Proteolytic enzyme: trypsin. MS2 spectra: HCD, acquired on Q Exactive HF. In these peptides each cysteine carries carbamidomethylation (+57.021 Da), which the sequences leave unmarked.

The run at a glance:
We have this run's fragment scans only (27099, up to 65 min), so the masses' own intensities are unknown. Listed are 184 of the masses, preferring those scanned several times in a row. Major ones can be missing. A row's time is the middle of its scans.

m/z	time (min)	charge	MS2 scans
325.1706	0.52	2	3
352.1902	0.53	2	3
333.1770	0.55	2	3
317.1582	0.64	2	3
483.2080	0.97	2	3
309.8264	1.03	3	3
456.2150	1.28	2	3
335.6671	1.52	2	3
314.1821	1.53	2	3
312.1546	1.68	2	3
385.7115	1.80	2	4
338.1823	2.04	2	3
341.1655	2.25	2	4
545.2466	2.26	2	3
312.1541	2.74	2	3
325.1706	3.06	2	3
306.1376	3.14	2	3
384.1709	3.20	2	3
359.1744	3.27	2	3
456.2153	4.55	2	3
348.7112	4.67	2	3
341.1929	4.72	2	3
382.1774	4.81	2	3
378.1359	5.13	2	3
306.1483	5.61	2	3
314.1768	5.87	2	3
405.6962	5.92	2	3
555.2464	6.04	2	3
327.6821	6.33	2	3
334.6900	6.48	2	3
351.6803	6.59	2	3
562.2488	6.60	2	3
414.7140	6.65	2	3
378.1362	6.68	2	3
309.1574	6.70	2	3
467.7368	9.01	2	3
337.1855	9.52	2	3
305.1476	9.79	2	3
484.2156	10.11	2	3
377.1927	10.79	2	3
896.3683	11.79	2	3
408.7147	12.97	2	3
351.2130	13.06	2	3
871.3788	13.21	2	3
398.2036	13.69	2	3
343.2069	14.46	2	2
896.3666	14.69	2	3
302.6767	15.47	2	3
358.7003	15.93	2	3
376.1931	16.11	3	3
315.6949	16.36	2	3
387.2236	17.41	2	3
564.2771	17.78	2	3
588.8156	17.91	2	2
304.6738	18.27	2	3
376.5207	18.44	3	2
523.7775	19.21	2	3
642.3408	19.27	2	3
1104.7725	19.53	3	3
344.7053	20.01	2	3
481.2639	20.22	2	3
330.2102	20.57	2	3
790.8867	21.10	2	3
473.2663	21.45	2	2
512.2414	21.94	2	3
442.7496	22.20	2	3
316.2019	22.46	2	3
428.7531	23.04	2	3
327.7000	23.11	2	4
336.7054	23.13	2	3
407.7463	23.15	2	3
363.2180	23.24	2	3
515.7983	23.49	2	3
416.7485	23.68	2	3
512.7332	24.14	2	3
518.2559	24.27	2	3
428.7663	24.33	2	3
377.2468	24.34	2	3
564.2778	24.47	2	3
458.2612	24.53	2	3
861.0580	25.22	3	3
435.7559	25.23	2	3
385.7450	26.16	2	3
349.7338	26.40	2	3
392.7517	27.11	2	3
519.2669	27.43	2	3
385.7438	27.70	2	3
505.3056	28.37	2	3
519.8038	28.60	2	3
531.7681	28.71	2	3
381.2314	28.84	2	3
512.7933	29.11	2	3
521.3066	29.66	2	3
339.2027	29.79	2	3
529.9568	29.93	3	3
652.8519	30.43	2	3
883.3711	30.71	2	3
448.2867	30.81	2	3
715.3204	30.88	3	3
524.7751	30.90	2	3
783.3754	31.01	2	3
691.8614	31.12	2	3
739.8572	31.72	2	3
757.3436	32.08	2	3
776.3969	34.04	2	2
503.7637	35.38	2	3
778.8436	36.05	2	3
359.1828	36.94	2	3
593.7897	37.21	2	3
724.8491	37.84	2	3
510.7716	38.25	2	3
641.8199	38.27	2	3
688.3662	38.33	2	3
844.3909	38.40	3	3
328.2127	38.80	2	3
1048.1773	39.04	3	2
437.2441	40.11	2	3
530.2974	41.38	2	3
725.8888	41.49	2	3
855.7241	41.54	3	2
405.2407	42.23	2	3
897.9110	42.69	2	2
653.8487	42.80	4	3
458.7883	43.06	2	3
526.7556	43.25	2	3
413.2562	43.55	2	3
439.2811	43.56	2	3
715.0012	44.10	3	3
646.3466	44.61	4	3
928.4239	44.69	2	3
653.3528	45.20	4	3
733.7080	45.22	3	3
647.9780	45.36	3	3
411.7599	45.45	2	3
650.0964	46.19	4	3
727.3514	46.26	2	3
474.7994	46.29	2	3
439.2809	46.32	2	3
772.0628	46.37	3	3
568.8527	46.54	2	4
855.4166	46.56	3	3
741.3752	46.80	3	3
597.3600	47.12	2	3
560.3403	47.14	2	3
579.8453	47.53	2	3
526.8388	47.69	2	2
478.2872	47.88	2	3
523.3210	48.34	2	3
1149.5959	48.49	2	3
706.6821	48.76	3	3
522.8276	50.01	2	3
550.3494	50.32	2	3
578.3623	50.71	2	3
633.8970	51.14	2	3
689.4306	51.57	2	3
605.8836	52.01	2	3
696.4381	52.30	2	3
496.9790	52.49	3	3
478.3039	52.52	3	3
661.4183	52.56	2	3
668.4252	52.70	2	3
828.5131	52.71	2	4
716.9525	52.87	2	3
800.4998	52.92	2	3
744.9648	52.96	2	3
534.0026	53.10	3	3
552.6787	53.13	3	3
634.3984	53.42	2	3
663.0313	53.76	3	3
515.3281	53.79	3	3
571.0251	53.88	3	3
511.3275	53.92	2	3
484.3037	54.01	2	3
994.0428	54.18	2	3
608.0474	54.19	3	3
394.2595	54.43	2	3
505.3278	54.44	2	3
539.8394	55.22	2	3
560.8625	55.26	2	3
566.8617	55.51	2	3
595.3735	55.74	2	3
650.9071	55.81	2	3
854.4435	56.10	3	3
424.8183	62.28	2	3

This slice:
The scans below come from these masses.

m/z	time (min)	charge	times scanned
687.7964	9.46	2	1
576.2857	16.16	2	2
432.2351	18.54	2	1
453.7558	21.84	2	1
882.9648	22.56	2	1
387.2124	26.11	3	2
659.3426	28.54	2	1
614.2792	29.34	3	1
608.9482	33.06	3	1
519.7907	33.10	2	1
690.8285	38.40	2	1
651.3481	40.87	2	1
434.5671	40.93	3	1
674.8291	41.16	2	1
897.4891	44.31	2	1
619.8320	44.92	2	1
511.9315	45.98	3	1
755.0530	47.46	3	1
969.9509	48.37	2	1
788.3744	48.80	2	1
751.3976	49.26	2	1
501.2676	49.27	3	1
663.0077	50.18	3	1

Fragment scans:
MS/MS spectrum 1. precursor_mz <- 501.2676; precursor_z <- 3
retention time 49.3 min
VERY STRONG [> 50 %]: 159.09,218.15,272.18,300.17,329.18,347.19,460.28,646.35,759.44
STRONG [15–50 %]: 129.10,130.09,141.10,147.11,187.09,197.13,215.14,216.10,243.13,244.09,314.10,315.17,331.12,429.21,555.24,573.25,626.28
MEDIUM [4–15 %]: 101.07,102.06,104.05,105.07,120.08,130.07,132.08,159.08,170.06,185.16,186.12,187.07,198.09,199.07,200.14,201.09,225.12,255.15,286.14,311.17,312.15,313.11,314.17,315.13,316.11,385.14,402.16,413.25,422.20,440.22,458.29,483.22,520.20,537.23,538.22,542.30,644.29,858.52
Suggested sequence: ELSQDAVLWIEAK (secure, 99%)
Matched peaks:
  147.11 y1
  218.15 y2
  347.19 y3
  460.28 y4
  646.35 y5
  759.44 y6
  858.52 y7
  243.13 b2
  573.25 b5
  644.29 b6
  129.10 y1-H2O
  130.09 y1-NH3
  200.14 y2-H2O
  329.18 y3-H2O
  315.17 y5-NH3²⁺
  225.12 b2-H2O
  312.15 b3-H2O
  440.22 b4-H2O
  555.24 b5-H2O
  626.28 b6-H2O
  102.06 a1
  215.14 a2
  159.08 int(DA-CO)
  187.07 int(DA)
  198.09 int(SQ-H2O)
  201.09 int(EA)
  216.10 int(SQ)
  244.09 int(QD)
  272.18 int(LW-CO)
  286.14 int(DAV)
  300.17 int(LW)
  313.11 int(SQD-H2O)
  314.17 int(IEA)
  315.13 int(QDA)
  331.12 int(SQD)
  402.16 int(SQDA)
  413.25 int(LWI)
  429.21 int(WIE)
  542.30 int(LWIE)
  101.07 immonium Q
  159.09 immonium W

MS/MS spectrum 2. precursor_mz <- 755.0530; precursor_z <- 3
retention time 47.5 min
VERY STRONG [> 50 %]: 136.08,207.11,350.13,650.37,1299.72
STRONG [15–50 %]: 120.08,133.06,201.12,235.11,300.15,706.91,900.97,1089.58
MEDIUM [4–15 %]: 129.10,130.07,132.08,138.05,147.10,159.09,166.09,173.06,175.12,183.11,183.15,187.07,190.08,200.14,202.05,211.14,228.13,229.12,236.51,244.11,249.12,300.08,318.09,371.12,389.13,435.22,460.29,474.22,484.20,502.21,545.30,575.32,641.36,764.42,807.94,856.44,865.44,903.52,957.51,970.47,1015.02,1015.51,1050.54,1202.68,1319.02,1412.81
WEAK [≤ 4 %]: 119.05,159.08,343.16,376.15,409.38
Suggested sequence: YADLADSDIPLGESLKDTIAR (secure, 99%)
Matched peaks:
  175.12 y1
  460.29 y4
  575.32 y5
  903.52 y8
  1089.58 y10
  545.30 y10²⁺
  1202.68 y11
  1299.72 y12
  650.37 y12²⁺
  1412.81 y13
  706.91 y13²⁺
  764.42 y14²⁺
  807.94 y15²⁺
  865.44 y16²⁺
  900.97 y17²⁺
  957.51 y18²⁺
  1015.02 y19²⁺
  1050.54 y20²⁺
  235.11 b2
  350.13 b3
  641.36 y12-H2O²⁺
  856.44 y16-H2O²⁺
  207.11 a2
  159.08 int(AD-CO)
  183.11 int(SL-H2O)
  183.15 int(IP-CO)
  187.07 int(AD)
  201.12 int(SL)
  211.14 int(IP)
  229.12 int(DL)
  300.08 int(DSD-H2O)
  300.15 int(ADL)
  318.09 int(DSD)
  389.13 int(ADSD)
  136.08 immonium Y

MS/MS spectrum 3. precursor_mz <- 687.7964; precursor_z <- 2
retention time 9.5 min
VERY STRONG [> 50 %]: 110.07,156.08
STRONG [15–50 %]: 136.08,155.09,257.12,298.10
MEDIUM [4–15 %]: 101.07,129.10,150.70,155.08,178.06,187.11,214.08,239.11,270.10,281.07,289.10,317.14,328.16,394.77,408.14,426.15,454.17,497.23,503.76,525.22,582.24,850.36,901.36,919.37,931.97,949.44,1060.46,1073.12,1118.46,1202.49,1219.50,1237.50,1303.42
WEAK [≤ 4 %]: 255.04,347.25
Suggested sequence: HCQVGSSYQATH (secure, 99%)
Matched peaks:
  156.08 y1
  257.12 y2
  328.16 y3
  850.36 y8
  949.44 y9
  298.10 b2
  426.15 b3
  525.22 b4
  582.24 b5
  919.37 b8
  1118.46 b10
  1219.50 b11
  239.11 y2-H2O
  1060.46 y10-NH3
  408.14 b3-H2O
  901.36 b8-H2O
  1202.49 b11-NH3
  270.10 a2
  289.10 int(CQ)
  101.07 immonium Q
  110.07 immonium H
  136.08 immonium Y

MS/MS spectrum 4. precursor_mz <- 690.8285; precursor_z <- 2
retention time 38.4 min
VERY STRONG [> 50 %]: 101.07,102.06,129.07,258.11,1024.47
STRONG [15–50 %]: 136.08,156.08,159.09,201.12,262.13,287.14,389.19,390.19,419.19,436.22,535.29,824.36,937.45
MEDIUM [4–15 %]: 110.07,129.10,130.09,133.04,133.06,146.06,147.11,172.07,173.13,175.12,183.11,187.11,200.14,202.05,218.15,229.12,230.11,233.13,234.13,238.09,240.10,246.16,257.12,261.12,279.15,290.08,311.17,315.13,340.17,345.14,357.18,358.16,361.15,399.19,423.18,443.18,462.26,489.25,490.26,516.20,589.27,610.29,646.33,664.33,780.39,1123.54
Suggested sequence: GAEVSLCEVW(+31.99)AK (probable, 90%)
Matched peaks:
  147.11 y1
  218.15 y2
  436.22 y3
  535.29 y4
  664.33 y5
  824.36 y6
  937.45 y7
  1024.47 y8
  1123.54 y9
  129.07 b2
  258.11 b3
  357.18 b4
  129.10 y1-H2O
  130.09 y1-NH3
  200.14 y2-H2O
  201.12 y2-NH3
  419.19 y3-NH3
  646.33 y5-H2O
  240.10 b3-H2O
  101.07 a2
  230.11 a3
  187.11 int(VS)
  229.12 int(EV)
  290.08 int(CE)
  361.15 int(SLC)
  102.06 immonium E
  133.04 immonium C(cam)
  159.09 immonium W

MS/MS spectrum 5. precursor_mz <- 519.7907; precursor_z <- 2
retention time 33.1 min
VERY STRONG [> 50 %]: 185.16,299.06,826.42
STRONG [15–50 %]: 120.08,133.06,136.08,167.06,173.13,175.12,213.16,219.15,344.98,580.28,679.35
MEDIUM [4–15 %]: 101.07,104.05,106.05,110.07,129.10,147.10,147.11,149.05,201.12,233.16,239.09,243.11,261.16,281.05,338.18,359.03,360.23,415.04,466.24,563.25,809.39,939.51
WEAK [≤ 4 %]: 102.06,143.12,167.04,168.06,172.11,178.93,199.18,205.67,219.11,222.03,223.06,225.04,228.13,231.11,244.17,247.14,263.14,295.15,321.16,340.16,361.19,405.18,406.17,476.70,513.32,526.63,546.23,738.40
Suggested sequence: VLFVNQYR (secure, 99%)
Matched peaks:
  175.12 y1
  338.18 y2
  466.24 y3
  580.28 y4
  679.35 y5
  826.42 y6
  939.51 y7
  213.16 b2
  360.23 b3
  321.16 y2-NH3
  563.25 y4-NH3
  809.39 y6-NH3
  185.16 a2
  219.15 int(FV-CO)
  233.16 int(LF-CO)
  243.11 int(NQ)
  247.14 int(FV)
  261.16 int(LF)
  361.19 int(FVN)
  406.17 int(NQY)
  101.07 immonium Q
  120.08 immonium F
  136.08 immonium Y

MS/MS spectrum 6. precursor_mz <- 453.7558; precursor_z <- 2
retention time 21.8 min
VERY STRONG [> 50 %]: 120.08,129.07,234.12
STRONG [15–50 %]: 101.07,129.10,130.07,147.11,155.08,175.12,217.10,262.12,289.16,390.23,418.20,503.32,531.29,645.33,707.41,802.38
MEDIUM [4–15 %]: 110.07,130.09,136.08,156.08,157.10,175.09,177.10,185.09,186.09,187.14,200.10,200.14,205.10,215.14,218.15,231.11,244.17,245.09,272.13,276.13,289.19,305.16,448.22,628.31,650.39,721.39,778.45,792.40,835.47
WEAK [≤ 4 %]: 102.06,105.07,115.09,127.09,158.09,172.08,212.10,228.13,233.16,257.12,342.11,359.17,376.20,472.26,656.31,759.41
Suggested sequence: AGAGFITAAK (secure, 99%)
Matched peaks:
  147.11 y1
  218.15 y2
  289.19 y3
  390.23 y4
  503.32 y5
  650.39 y6
  707.41 y7
  778.45 y8
  835.47 y9
  129.07 b2
  200.10 b3
  257.12 b4
  129.10 y1-H2O
  130.09 y1-NH3
  200.14 y2-H2O
  101.07 a2
  177.10 int(GF-CO)
  186.09 int(GAG)
  187.14 int(IT-CO)
  205.10 int(GF)
  215.14 int(IT)
  276.13 int(AGF)
  120.08 immonium F

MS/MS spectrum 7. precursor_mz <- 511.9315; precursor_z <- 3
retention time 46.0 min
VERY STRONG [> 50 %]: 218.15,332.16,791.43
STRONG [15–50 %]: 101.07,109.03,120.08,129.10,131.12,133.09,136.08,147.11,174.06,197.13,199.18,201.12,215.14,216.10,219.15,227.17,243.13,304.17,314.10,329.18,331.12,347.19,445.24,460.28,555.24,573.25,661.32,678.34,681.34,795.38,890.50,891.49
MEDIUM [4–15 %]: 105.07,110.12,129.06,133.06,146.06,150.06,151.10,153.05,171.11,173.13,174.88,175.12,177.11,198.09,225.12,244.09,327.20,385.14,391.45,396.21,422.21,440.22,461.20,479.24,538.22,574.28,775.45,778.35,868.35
Relative to scan 1, this peptide measures about 31.99 Da heavier. The peaks in common include scan 1's b2, b5, y1, y2, y3 and y4. Moved by the same mass: scan 1's y5 to 678.34, y6 to 791.43, y7 to 890.50.
Suggested sequence: ELSQDAVLW(+31.99)IEAK (probable, 90%)
Matched peaks:
  147.11 y1
  218.15 y2
  347.19 y3
  460.28 y4
  678.34 y5
  791.43 y6
  396.21 y6²⁺
  890.50 y7
  243.13 b2
  573.25 b5
  129.10 y1-H2O
  201.12 y2-NH3
  329.18 y3-H2O
  661.32 y5-NH3
  225.12 b2-H2O
  440.22 b4-H2O
  555.24 b5-H2O
  215.14 a2
  331.12 int(SQD)
  445.24 int(LW(+31.99)I)
  461.20 int(W(+31.99)IE)
  574.28 int(LW(+31.99)IE)
  101.07 immonium Q

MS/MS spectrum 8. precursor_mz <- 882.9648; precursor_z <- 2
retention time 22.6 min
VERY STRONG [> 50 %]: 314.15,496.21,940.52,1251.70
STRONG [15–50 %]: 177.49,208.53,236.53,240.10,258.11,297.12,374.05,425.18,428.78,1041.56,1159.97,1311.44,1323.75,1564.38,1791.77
Suggested sequence: EQGQAPITPQQGQALAK (probable, 90%)
Matched peaks:
  940.52 y9
  1041.56 y10
  1251.70 y12
  258.11 b2
  240.10 b2-H2O
  297.12 b3-H2O
  425.18 b4-H2O
  496.21 b5-H2O
  314.15 int(QGQ)

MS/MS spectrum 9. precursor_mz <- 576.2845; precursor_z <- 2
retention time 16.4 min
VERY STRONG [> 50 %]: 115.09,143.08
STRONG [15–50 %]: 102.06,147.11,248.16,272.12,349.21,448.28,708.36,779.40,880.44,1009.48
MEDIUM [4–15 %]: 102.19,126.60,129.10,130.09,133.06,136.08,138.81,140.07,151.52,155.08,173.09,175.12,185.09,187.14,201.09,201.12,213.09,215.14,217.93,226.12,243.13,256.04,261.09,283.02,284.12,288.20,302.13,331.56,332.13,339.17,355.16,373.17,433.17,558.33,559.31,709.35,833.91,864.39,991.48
Suggested sequence: AAETAMEVTTK (secure, 99%)
Matched peaks:
  147.11 y1
  248.16 y2
  349.21 y3
  448.28 y4
  708.36 y6
  779.40 y7
  880.44 y8
  1009.48 y9
  143.08 b2
  272.12 b3
  373.17 b4
  129.10 y1-H2O
  130.09 y1-NH3
  559.31 y5-H2O
  991.48 y9-H2O
  355.16 b4-H2O
  115.09 a2
  155.08 int(TA-H2O)
  173.09 int(TA)
  201.09 int(AE)
  201.12 int(VT)
  261.09 int(ME)
  284.12 int(AET-H2O)
  302.13 int(AET)
  332.13 int(AME)
  433.17 int(ETAM)
  102.06 immonium E

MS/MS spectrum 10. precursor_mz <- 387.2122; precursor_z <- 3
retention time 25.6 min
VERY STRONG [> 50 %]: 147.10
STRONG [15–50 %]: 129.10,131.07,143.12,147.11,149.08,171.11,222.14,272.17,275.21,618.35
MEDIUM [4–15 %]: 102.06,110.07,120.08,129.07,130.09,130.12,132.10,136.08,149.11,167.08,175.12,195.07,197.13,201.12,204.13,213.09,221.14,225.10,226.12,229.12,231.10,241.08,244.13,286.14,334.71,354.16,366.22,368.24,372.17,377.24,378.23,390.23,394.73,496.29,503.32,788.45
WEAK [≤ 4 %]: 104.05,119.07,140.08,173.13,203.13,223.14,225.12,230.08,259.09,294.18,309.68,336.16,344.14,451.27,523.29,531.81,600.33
Suggested sequence: EELGLDIDKK (secure, 99%)
Matched peaks:
  147.11 y1
  275.21 y2
  390.23 y3
  503.32 y4
  618.35 y5
  309.68 y5²⁺
  366.22 y6²⁺
  788.45 y7
  394.73 y7²⁺
  451.27 y8²⁺
  259.09 b2
  129.10 y1-H2O
  130.09 y1-NH3
  600.33 y5-H2O
  241.08 b2-H2O
  354.16 b3-H2O
  102.06 a1
  231.10 a2
  286.14 int(GLD)
  344.14 int(DID)

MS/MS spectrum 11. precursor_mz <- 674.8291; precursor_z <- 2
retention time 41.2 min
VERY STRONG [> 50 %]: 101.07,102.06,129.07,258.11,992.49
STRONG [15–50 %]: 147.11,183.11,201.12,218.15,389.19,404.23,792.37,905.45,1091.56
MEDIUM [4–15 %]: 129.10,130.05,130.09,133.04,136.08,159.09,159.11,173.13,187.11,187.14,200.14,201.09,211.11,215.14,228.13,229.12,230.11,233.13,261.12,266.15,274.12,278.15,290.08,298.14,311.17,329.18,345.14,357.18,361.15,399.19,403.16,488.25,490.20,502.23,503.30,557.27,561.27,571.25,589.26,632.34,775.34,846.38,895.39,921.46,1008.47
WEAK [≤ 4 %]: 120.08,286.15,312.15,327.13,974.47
Compared with scan 4, the neutral mass is about 32.00 Da lighter. Recurring here: that scan's b2, b3, b4, y1 and y2. Shifted by that mass: that scan's y3 to 404.23, y4 to 503.30, y5 to 632.34, y6 to 792.37, y7 to 905.45.
Suggested sequence: GAEVSLCEVWAK (secure, 99%)
Matched peaks:
  147.11 y1
  218.15 y2
  404.23 y3
  503.30 y4
  632.34 y5
  792.37 y6
  905.45 y7
  992.49 y8
  1091.56 y9
  129.07 b2
  258.11 b3
  357.18 b4
  129.10 y1-H2O
  130.09 y1-NH3
  200.14 y2-H2O
  201.12 y2-NH3
  775.34 y6-NH3
  974.47 y8-H2O
  101.07 a2
  230.11 a3
  329.18 a4
  159.11 int(VS-CO)
  187.11 int(VS)
  201.09 int(AE)
  211.11 int(EV-H2O)
  229.12 int(EV)
  274.12 int(LC)
  286.15 int(VW)
  290.08 int(CE)
  361.15 int(SLC)
  403.16 int(LCE)
  490.20 int(SLCE)
  502.23 int(LCEV)
  102.06 immonium E
  133.04 immonium C(cam)
  159.09 immonium W

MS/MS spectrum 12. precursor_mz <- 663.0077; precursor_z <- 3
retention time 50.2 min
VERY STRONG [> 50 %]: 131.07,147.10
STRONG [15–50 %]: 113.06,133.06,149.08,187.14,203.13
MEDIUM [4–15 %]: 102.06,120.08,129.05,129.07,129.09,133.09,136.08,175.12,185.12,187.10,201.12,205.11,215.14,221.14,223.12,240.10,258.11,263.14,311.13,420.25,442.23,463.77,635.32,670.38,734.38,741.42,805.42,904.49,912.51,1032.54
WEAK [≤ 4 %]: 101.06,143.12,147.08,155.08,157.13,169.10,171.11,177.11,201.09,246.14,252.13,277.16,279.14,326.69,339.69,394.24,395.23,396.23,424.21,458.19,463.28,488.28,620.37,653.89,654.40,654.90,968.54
Suggested sequence: EQAIIAEEAGAVAVM(+15.99)ALER (probable, 90%)
Matched peaks:
  175.12 y1
  488.28 y4
  635.32 y5
  734.38 y6
  805.42 y7
  904.49 y8
  1032.54 y10
  258.11 b2
  442.23 b4
  670.38 y6-CH4SO
  741.42 y7-CH4SO
  240.10 b2-H2O
  311.13 b3-H2O
  424.21 b4-H2O
  102.06 a1

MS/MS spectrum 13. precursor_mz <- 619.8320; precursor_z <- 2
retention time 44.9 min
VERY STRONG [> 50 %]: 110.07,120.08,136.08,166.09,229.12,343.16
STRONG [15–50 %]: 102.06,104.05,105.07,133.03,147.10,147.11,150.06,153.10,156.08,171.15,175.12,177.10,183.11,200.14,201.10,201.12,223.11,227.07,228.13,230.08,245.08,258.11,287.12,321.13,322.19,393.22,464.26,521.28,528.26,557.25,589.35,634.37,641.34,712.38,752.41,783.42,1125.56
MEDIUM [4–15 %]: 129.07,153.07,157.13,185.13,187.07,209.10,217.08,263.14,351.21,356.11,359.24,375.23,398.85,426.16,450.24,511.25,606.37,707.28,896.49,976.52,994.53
Suggested sequence: LDNLAALHAGLM (secure, 99%)
Matched peaks:
  150.06 y1
  263.14 y2
  528.26 y5
  641.34 y6
  712.38 y7
  783.42 y8
  896.49 y9
  1125.56 y11
  229.12 b2
  343.16 b3
  976.52 b10
  201.12 a2
  322.19 int(ALH)
  393.22 int(AALH)
  104.05 immonium M
  110.07 immonium H

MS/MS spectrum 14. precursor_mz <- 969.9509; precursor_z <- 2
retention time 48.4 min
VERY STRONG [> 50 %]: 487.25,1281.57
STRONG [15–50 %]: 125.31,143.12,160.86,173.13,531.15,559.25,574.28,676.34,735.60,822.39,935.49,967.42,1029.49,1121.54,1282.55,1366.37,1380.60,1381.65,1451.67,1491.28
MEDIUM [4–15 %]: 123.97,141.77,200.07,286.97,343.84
Suggested sequence: GMLDAAVCGEIFTSPGADK (probable, 90%)
Matched peaks:
  487.25 y5
  574.28 y6
  822.39 y8
  935.49 y9
  1121.54 y11
  1281.57 y12
  1451.67 y14
  559.25 b6

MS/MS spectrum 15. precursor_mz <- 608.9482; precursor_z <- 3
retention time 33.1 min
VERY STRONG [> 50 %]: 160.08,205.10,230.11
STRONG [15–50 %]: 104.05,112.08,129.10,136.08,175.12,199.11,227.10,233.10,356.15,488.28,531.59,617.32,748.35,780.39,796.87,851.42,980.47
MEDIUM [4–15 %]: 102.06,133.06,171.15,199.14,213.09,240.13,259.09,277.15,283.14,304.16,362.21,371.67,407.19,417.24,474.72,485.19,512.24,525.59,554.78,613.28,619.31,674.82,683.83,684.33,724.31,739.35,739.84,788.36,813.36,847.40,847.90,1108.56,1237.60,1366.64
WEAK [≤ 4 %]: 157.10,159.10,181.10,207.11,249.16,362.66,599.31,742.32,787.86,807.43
Suggested sequence: MTPEEEKEAYEALER (secure, 99%)
Matched peaks:
  175.12 y1
  304.16 y2
  417.24 y3
  488.28 y4
  617.32 y5
  780.39 y6
  851.42 y7
  980.47 y8
  1108.56 y9
  554.78 y9²⁺
  1237.60 y10
  619.31 y10²⁺
  1366.64 y11
  683.83 y11²⁺
  748.35 y12²⁺
  796.87 y13²⁺
  531.59 y13³⁺
  847.40 y14²⁺
  233.10 b2
  599.31 y5-H2O
  674.82 y11-H2O²⁺
  739.35 y12-H2O²⁺
  739.84 y12-NH3²⁺
  787.86 y13-H2O²⁺
  788.36 y13-NH3²⁺
  205.10 a2
  181.10 int(TP-H2O)
  199.11 int(TP)
  227.10 int(PE)
  259.09 int(EE)
  356.15 int(PEE)
  485.19 int(PEEE)
  613.28 int(PEEEK)
  742.32 int(PEEEKE)
  102.06 immonium E
  104.05 immonium M
  136.08 immonium Y
  684.33 y11²⁺ iso1
  847.90 y14²⁺ iso1

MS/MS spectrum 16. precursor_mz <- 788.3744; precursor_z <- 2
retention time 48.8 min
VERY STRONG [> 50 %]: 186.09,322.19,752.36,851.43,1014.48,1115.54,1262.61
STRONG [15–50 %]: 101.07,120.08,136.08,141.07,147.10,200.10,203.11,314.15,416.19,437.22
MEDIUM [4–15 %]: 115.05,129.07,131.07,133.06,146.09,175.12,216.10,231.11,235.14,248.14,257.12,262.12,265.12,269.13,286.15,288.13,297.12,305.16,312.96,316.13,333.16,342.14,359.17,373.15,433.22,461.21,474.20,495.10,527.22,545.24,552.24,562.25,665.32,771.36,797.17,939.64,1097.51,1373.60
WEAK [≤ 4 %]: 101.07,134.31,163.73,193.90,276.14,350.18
Suggested sequence: GGAQFTYVSLDDFR (secure, 99%)
Matched peaks:
  175.12 y1
  322.19 y2
  437.22 y3
  552.24 y4
  665.32 y5
  752.36 y6
  851.43 y7
  1014.48 y8
  1115.54 y9
  1262.61 y10
  115.05 b2
  186.09 b3
  314.15 b4
  461.21 b5
  562.25 b6
  305.16 y2-NH3
  1097.51 y9-H2O
  297.12 b4-NH3
  545.24 b6-NH3
  286.15 a4
  433.22 a5
  129.07 int(GA)
  200.10 int(AQ)
  248.14 int(QF-CO)
  257.12 int(GAQ)
  265.12 int(TY)
  276.14 int(QF)
  101.07 immonium Q
  120.08 immonium F
  136.08 immonium Y

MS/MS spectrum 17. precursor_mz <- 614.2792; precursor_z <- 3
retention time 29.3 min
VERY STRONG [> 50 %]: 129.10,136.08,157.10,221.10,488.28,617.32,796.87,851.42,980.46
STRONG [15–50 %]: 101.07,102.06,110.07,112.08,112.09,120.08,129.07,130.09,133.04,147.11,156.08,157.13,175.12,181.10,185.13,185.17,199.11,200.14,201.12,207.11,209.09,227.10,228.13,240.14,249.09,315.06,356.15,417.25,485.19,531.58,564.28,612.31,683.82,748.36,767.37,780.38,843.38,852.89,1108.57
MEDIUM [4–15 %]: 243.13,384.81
Against scan 15, the neutral mass is about 15.99 Da heavier. Recurring here: that scan's y6, y7, y8, y9, y11²⁺, y12²⁺, y13²⁺ and y13³⁺. Moved by the same mass: that scan's b2 to 249.09.
Suggested sequence: M(+15.99)TPEEEKEAYEALER (secure, 99%)
Matched peaks:
  175.12 y1
  417.25 y3
  488.28 y4
  617.32 y5
  780.38 y6
  851.42 y7
  980.46 y8
  1108.57 y9
  683.82 y11²⁺
  748.36 y12²⁺
  796.87 y13²⁺
  531.58 y13³⁺
  249.09 b2
  221.10 a2
  157.13 int(AL-CO)
  181.10 int(TP-H2O)
  185.13 int(AL)
  199.11 int(TP)
  209.09 int(PE-H2O)
  227.10 int(PE)
  243.13 int(LE)
  356.15 int(PEE)
  485.19 int(PEEE)
  102.06 immonium E
  112.09 immonium R-NH3
  136.08 immonium Y

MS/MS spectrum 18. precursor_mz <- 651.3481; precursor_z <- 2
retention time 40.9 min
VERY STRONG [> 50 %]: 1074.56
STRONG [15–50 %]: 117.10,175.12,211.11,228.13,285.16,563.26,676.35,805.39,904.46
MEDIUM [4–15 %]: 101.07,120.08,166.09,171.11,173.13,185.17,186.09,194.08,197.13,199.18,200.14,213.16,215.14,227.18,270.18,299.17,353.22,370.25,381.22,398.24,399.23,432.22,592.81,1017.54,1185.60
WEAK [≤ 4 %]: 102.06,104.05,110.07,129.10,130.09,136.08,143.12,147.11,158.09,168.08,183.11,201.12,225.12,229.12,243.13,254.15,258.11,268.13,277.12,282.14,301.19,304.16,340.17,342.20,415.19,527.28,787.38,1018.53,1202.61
Suggested sequence: VQGLVEIMQER (secure, 99%)
Matched peaks:
  175.12 y1
  304.16 y2
  432.22 y3
  563.26 y4
  676.35 y5
  805.39 y6
  904.46 y7
  1017.54 y8
  1074.56 y9
  228.13 b2
  285.16 b3
  398.24 b4
  158.09 y1-NH3
  415.19 y3-NH3
  787.38 y6-H2O
  1185.60 y10-NH3
  592.81 y10-H2O²⁺
  211.11 b2-NH3
  268.13 b3-NH3
  381.22 b4-NH3
  200.14 a2
  370.25 a4
  143.12 int(GL-CO)
  171.11 int(GL)
  185.17 int(LV-CO)
  186.09 int(QG)
  201.12 int(VE-CO)
  213.16 int(LV)
  215.14 int(EI-CO)
  225.12 int(EI-H2O)
  229.12 int(VE)
  243.13 int(EI)
  258.11 int(QE)
  270.18 int(GLV)
  299.17 int(QGL)
  342.20 int(LVE)
  399.23 int(GLVE)
  101.07 immonium Q
  102.06 immonium E
  104.05 immonium M

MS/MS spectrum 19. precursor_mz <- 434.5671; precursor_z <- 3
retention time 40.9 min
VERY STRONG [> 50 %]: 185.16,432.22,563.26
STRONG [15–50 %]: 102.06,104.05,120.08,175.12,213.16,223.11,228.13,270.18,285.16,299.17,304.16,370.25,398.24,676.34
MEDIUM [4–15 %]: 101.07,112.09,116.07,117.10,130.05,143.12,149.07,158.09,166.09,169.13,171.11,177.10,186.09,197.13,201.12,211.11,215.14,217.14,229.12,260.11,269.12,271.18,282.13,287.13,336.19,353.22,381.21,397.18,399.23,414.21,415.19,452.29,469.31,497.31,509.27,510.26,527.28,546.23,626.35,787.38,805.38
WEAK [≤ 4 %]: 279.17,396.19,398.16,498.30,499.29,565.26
Same neutral mass as scan 18, in a different charge state and at about the same time. The peaks in common include scan 18's b3, b4, y1, y2, y3, y4, y5 and y6.
Suggested sequence: VQGLVEIMQER (secure, 99%)
Matched peaks:
  175.12 y1
  304.16 y2
  432.22 y3
  563.26 y4
  282.13 y4²⁺
  676.34 y5
  805.38 y6
  509.27 y8²⁺
  228.13 b2
  285.16 b3
  398.24 b4
  497.31 b5
  626.35 b6
  158.09 y1-NH3
  287.13 y2-NH3
  414.21 y3-H2O
  415.19 y3-NH3
  546.23 y4-NH3
  787.38 y6-H2O
  211.11 b2-NH3
  381.21 b4-NH3
  370.25 a4
  469.31 a5
  143.12 int(GL-CO)
  171.11 int(GL)
  185.16 int(LV-CO)
  186.09 int(QG)
  201.12 int(VE-CO)
  213.16 int(LV)
  229.12 int(VE)
  260.11 int(MQ)
  270.18 int(GLV)
  299.17 int(QGL)
  101.07 immonium Q
  102.06 immonium E
  104.05 immonium M
  112.09 immonium R-NH3

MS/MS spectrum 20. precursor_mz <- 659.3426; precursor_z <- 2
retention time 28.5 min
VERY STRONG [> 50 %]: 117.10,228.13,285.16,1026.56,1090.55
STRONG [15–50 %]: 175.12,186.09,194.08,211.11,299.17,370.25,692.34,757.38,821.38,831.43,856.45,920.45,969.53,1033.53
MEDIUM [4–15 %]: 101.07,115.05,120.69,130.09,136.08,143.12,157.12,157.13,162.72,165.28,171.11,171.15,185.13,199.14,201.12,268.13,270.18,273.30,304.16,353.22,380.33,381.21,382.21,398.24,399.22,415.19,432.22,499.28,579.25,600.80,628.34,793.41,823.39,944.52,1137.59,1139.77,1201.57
Compared with scan 18, the neutral mass is about 15.99 Da heavier. The peaks in common include scan 18's b2, b3, b4, y1, y2 and y3. Moved by the same mass: scan 18's y4 to 579.25, y5 to 692.34, y6 to 821.38, y7 to 920.45, y8 to 1033.53.
Suggested sequence: VQGLVEIM(+15.99)QER (secure, 99%)
Matched peaks:
  175.12 y1
  304.16 y2
  432.22 y3
  579.25 y4
  692.34 y5
  821.38 y6
  920.45 y7
  1033.53 y8
  1090.55 y9
  228.13 b2
  285.16 b3
  398.24 b4
  415.19 y3-NH3
  628.34 y5-CH4SO
  757.38 y6-CH4SO
  856.45 y7-CH4SO
  969.53 y8-CH4SO
  1026.56 y9-CH4SO
  600.80 y10-H2O²⁺
  211.11 b2-NH3
  268.13 b3-NH3
  381.21 b4-NH3
  370.25 a4
  143.12 int(GL-CO)
  171.11 int(GL)
  186.09 int(QG)
  270.18 int(GLV)
  299.17 int(QGL)
  399.22 int(GLVE)
  101.07 immonium Q

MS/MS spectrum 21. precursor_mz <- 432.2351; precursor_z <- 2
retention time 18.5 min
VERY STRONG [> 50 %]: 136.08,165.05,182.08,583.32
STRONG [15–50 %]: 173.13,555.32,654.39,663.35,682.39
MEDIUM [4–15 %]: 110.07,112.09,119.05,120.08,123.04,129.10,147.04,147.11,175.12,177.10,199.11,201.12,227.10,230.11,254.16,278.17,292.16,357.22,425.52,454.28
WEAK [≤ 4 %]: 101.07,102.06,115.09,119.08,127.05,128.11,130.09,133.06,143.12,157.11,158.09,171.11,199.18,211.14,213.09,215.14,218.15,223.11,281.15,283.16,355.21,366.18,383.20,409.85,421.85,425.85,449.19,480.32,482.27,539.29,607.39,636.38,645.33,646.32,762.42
Suggested sequence: TVRPEVY (secure, 99%)
Matched peaks:
  182.08 y1
  281.15 y2
  663.35 y5
  762.42 y6
  201.12 b2
  357.22 b3
  454.28 b4
  583.32 b5
  292.16 b5²⁺
  682.39 b6
  645.33 y5-H2O
  646.32 y5-NH3
  283.16 b5-H2O²⁺
  173.13 a2
  555.32 a5
  654.39 a6
  199.11 int(PE-CO)
  227.10 int(PE)
  254.16 int(RP)
  383.20 int(RPE)
  482.27 int(VRPE)
  102.06 immonium E
  112.09 immonium R-NH3
  136.08 immonium Y

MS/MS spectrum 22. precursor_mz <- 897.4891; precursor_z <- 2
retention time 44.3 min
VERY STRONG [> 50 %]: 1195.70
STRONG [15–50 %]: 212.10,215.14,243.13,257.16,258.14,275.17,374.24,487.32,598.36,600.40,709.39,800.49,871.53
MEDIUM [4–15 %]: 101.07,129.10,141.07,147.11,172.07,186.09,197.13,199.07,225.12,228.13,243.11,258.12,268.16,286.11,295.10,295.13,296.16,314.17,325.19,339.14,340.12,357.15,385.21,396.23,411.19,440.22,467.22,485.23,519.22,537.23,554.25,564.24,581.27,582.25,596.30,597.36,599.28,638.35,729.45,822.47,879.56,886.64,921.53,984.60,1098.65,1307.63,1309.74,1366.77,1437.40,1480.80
Suggested sequence: no peptide assigned

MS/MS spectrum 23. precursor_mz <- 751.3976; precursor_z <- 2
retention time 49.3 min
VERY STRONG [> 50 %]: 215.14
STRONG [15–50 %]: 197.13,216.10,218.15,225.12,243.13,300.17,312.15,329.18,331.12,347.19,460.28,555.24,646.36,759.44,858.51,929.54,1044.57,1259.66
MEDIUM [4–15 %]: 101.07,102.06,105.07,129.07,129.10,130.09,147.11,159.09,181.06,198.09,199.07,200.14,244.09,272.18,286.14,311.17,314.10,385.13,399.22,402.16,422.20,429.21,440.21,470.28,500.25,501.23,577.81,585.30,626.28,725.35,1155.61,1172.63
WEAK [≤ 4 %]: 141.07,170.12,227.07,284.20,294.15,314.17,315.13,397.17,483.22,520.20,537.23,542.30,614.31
Same neutral mass as scan 1, in a different charge state and at about the same time. Shared peaks include scan 1's b2, y1, y2, y3, y4, y5, y6 and y7.
Suggested sequence: ELSQDAVLWIEAK (secure, 99%)
Matched peaks:
  147.11 y1
  218.15 y2
  347.19 y3
  460.28 y4
  646.36 y5
  759.44 y6
  858.51 y7
  929.54 y8
  1044.57 y9
  1172.63 y10
  1259.66 y11
  243.13 b2
  1155.61 b10
  129.10 y1-H2O
  130.09 y1-NH3
  200.14 y2-H2O
  329.18 y3-H2O
  577.81 y10-H2O²⁺
  225.12 b2-H2O
  312.15 b3-H2O
  440.21 b4-H2O
  555.24 b5-H2O
  626.28 b6-H2O
  725.35 b7-H2O
  102.06 a1
  215.14 a2
  198.09 int(SQ-H2O)
  216.10 int(SQ)
  244.09 int(QD)
  272.18 int(LW-CO)
  284.20 int(AVL)
  286.14 int(DAV)
  300.17 int(LW)
  314.17 int(IEA)
  315.13 int(QDA)
  331.12 int(SQD)
  399.22 int(DAVL)
  402.16 int(SQDA)
  429.21 int(WIE)
  470.28 int(AVLW)
  500.25 int(WIEA)
  542.30 int(LWIE)
  101.07 immonium Q
  159.09 immonium W

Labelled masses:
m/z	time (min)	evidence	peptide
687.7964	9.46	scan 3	HCQVGSSYQATH
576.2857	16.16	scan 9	AAETAMEVTTK
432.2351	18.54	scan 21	TVRPEVY
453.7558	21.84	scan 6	AGAGFITAAK
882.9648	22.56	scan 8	EQGQAPITPQQGQALAK
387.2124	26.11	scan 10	EELGLDIDKK
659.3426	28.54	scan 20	VQGLVEIM(+15.99)QER
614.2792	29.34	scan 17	M(+15.99)TPEEEKEAYEALER
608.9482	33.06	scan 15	MTPEEEKEAYEALER
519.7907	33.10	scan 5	VLFVNQYR
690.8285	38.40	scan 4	GAEVSLCEVW(+31.99)AK
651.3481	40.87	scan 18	VQGLVEIMQER
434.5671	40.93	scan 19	VQGLVEIMQER
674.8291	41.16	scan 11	GAEVSLCEVWAK
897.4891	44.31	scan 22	no label
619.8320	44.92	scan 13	LDNLAALHAGLM
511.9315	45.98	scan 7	ELSQDAVLW(+31.99)IEAK
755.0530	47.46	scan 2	YADLADSDIPLGESLKDTIAR
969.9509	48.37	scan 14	GMLDAAVCGEIFTSPGADK
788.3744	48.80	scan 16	GGAQFTYVSLDDFR
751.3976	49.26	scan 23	ELSQDAVLWIEAK
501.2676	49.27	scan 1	ELSQDAVLWIEAK
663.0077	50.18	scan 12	EQAIIAEEAGAVAVM(+15.99)ALER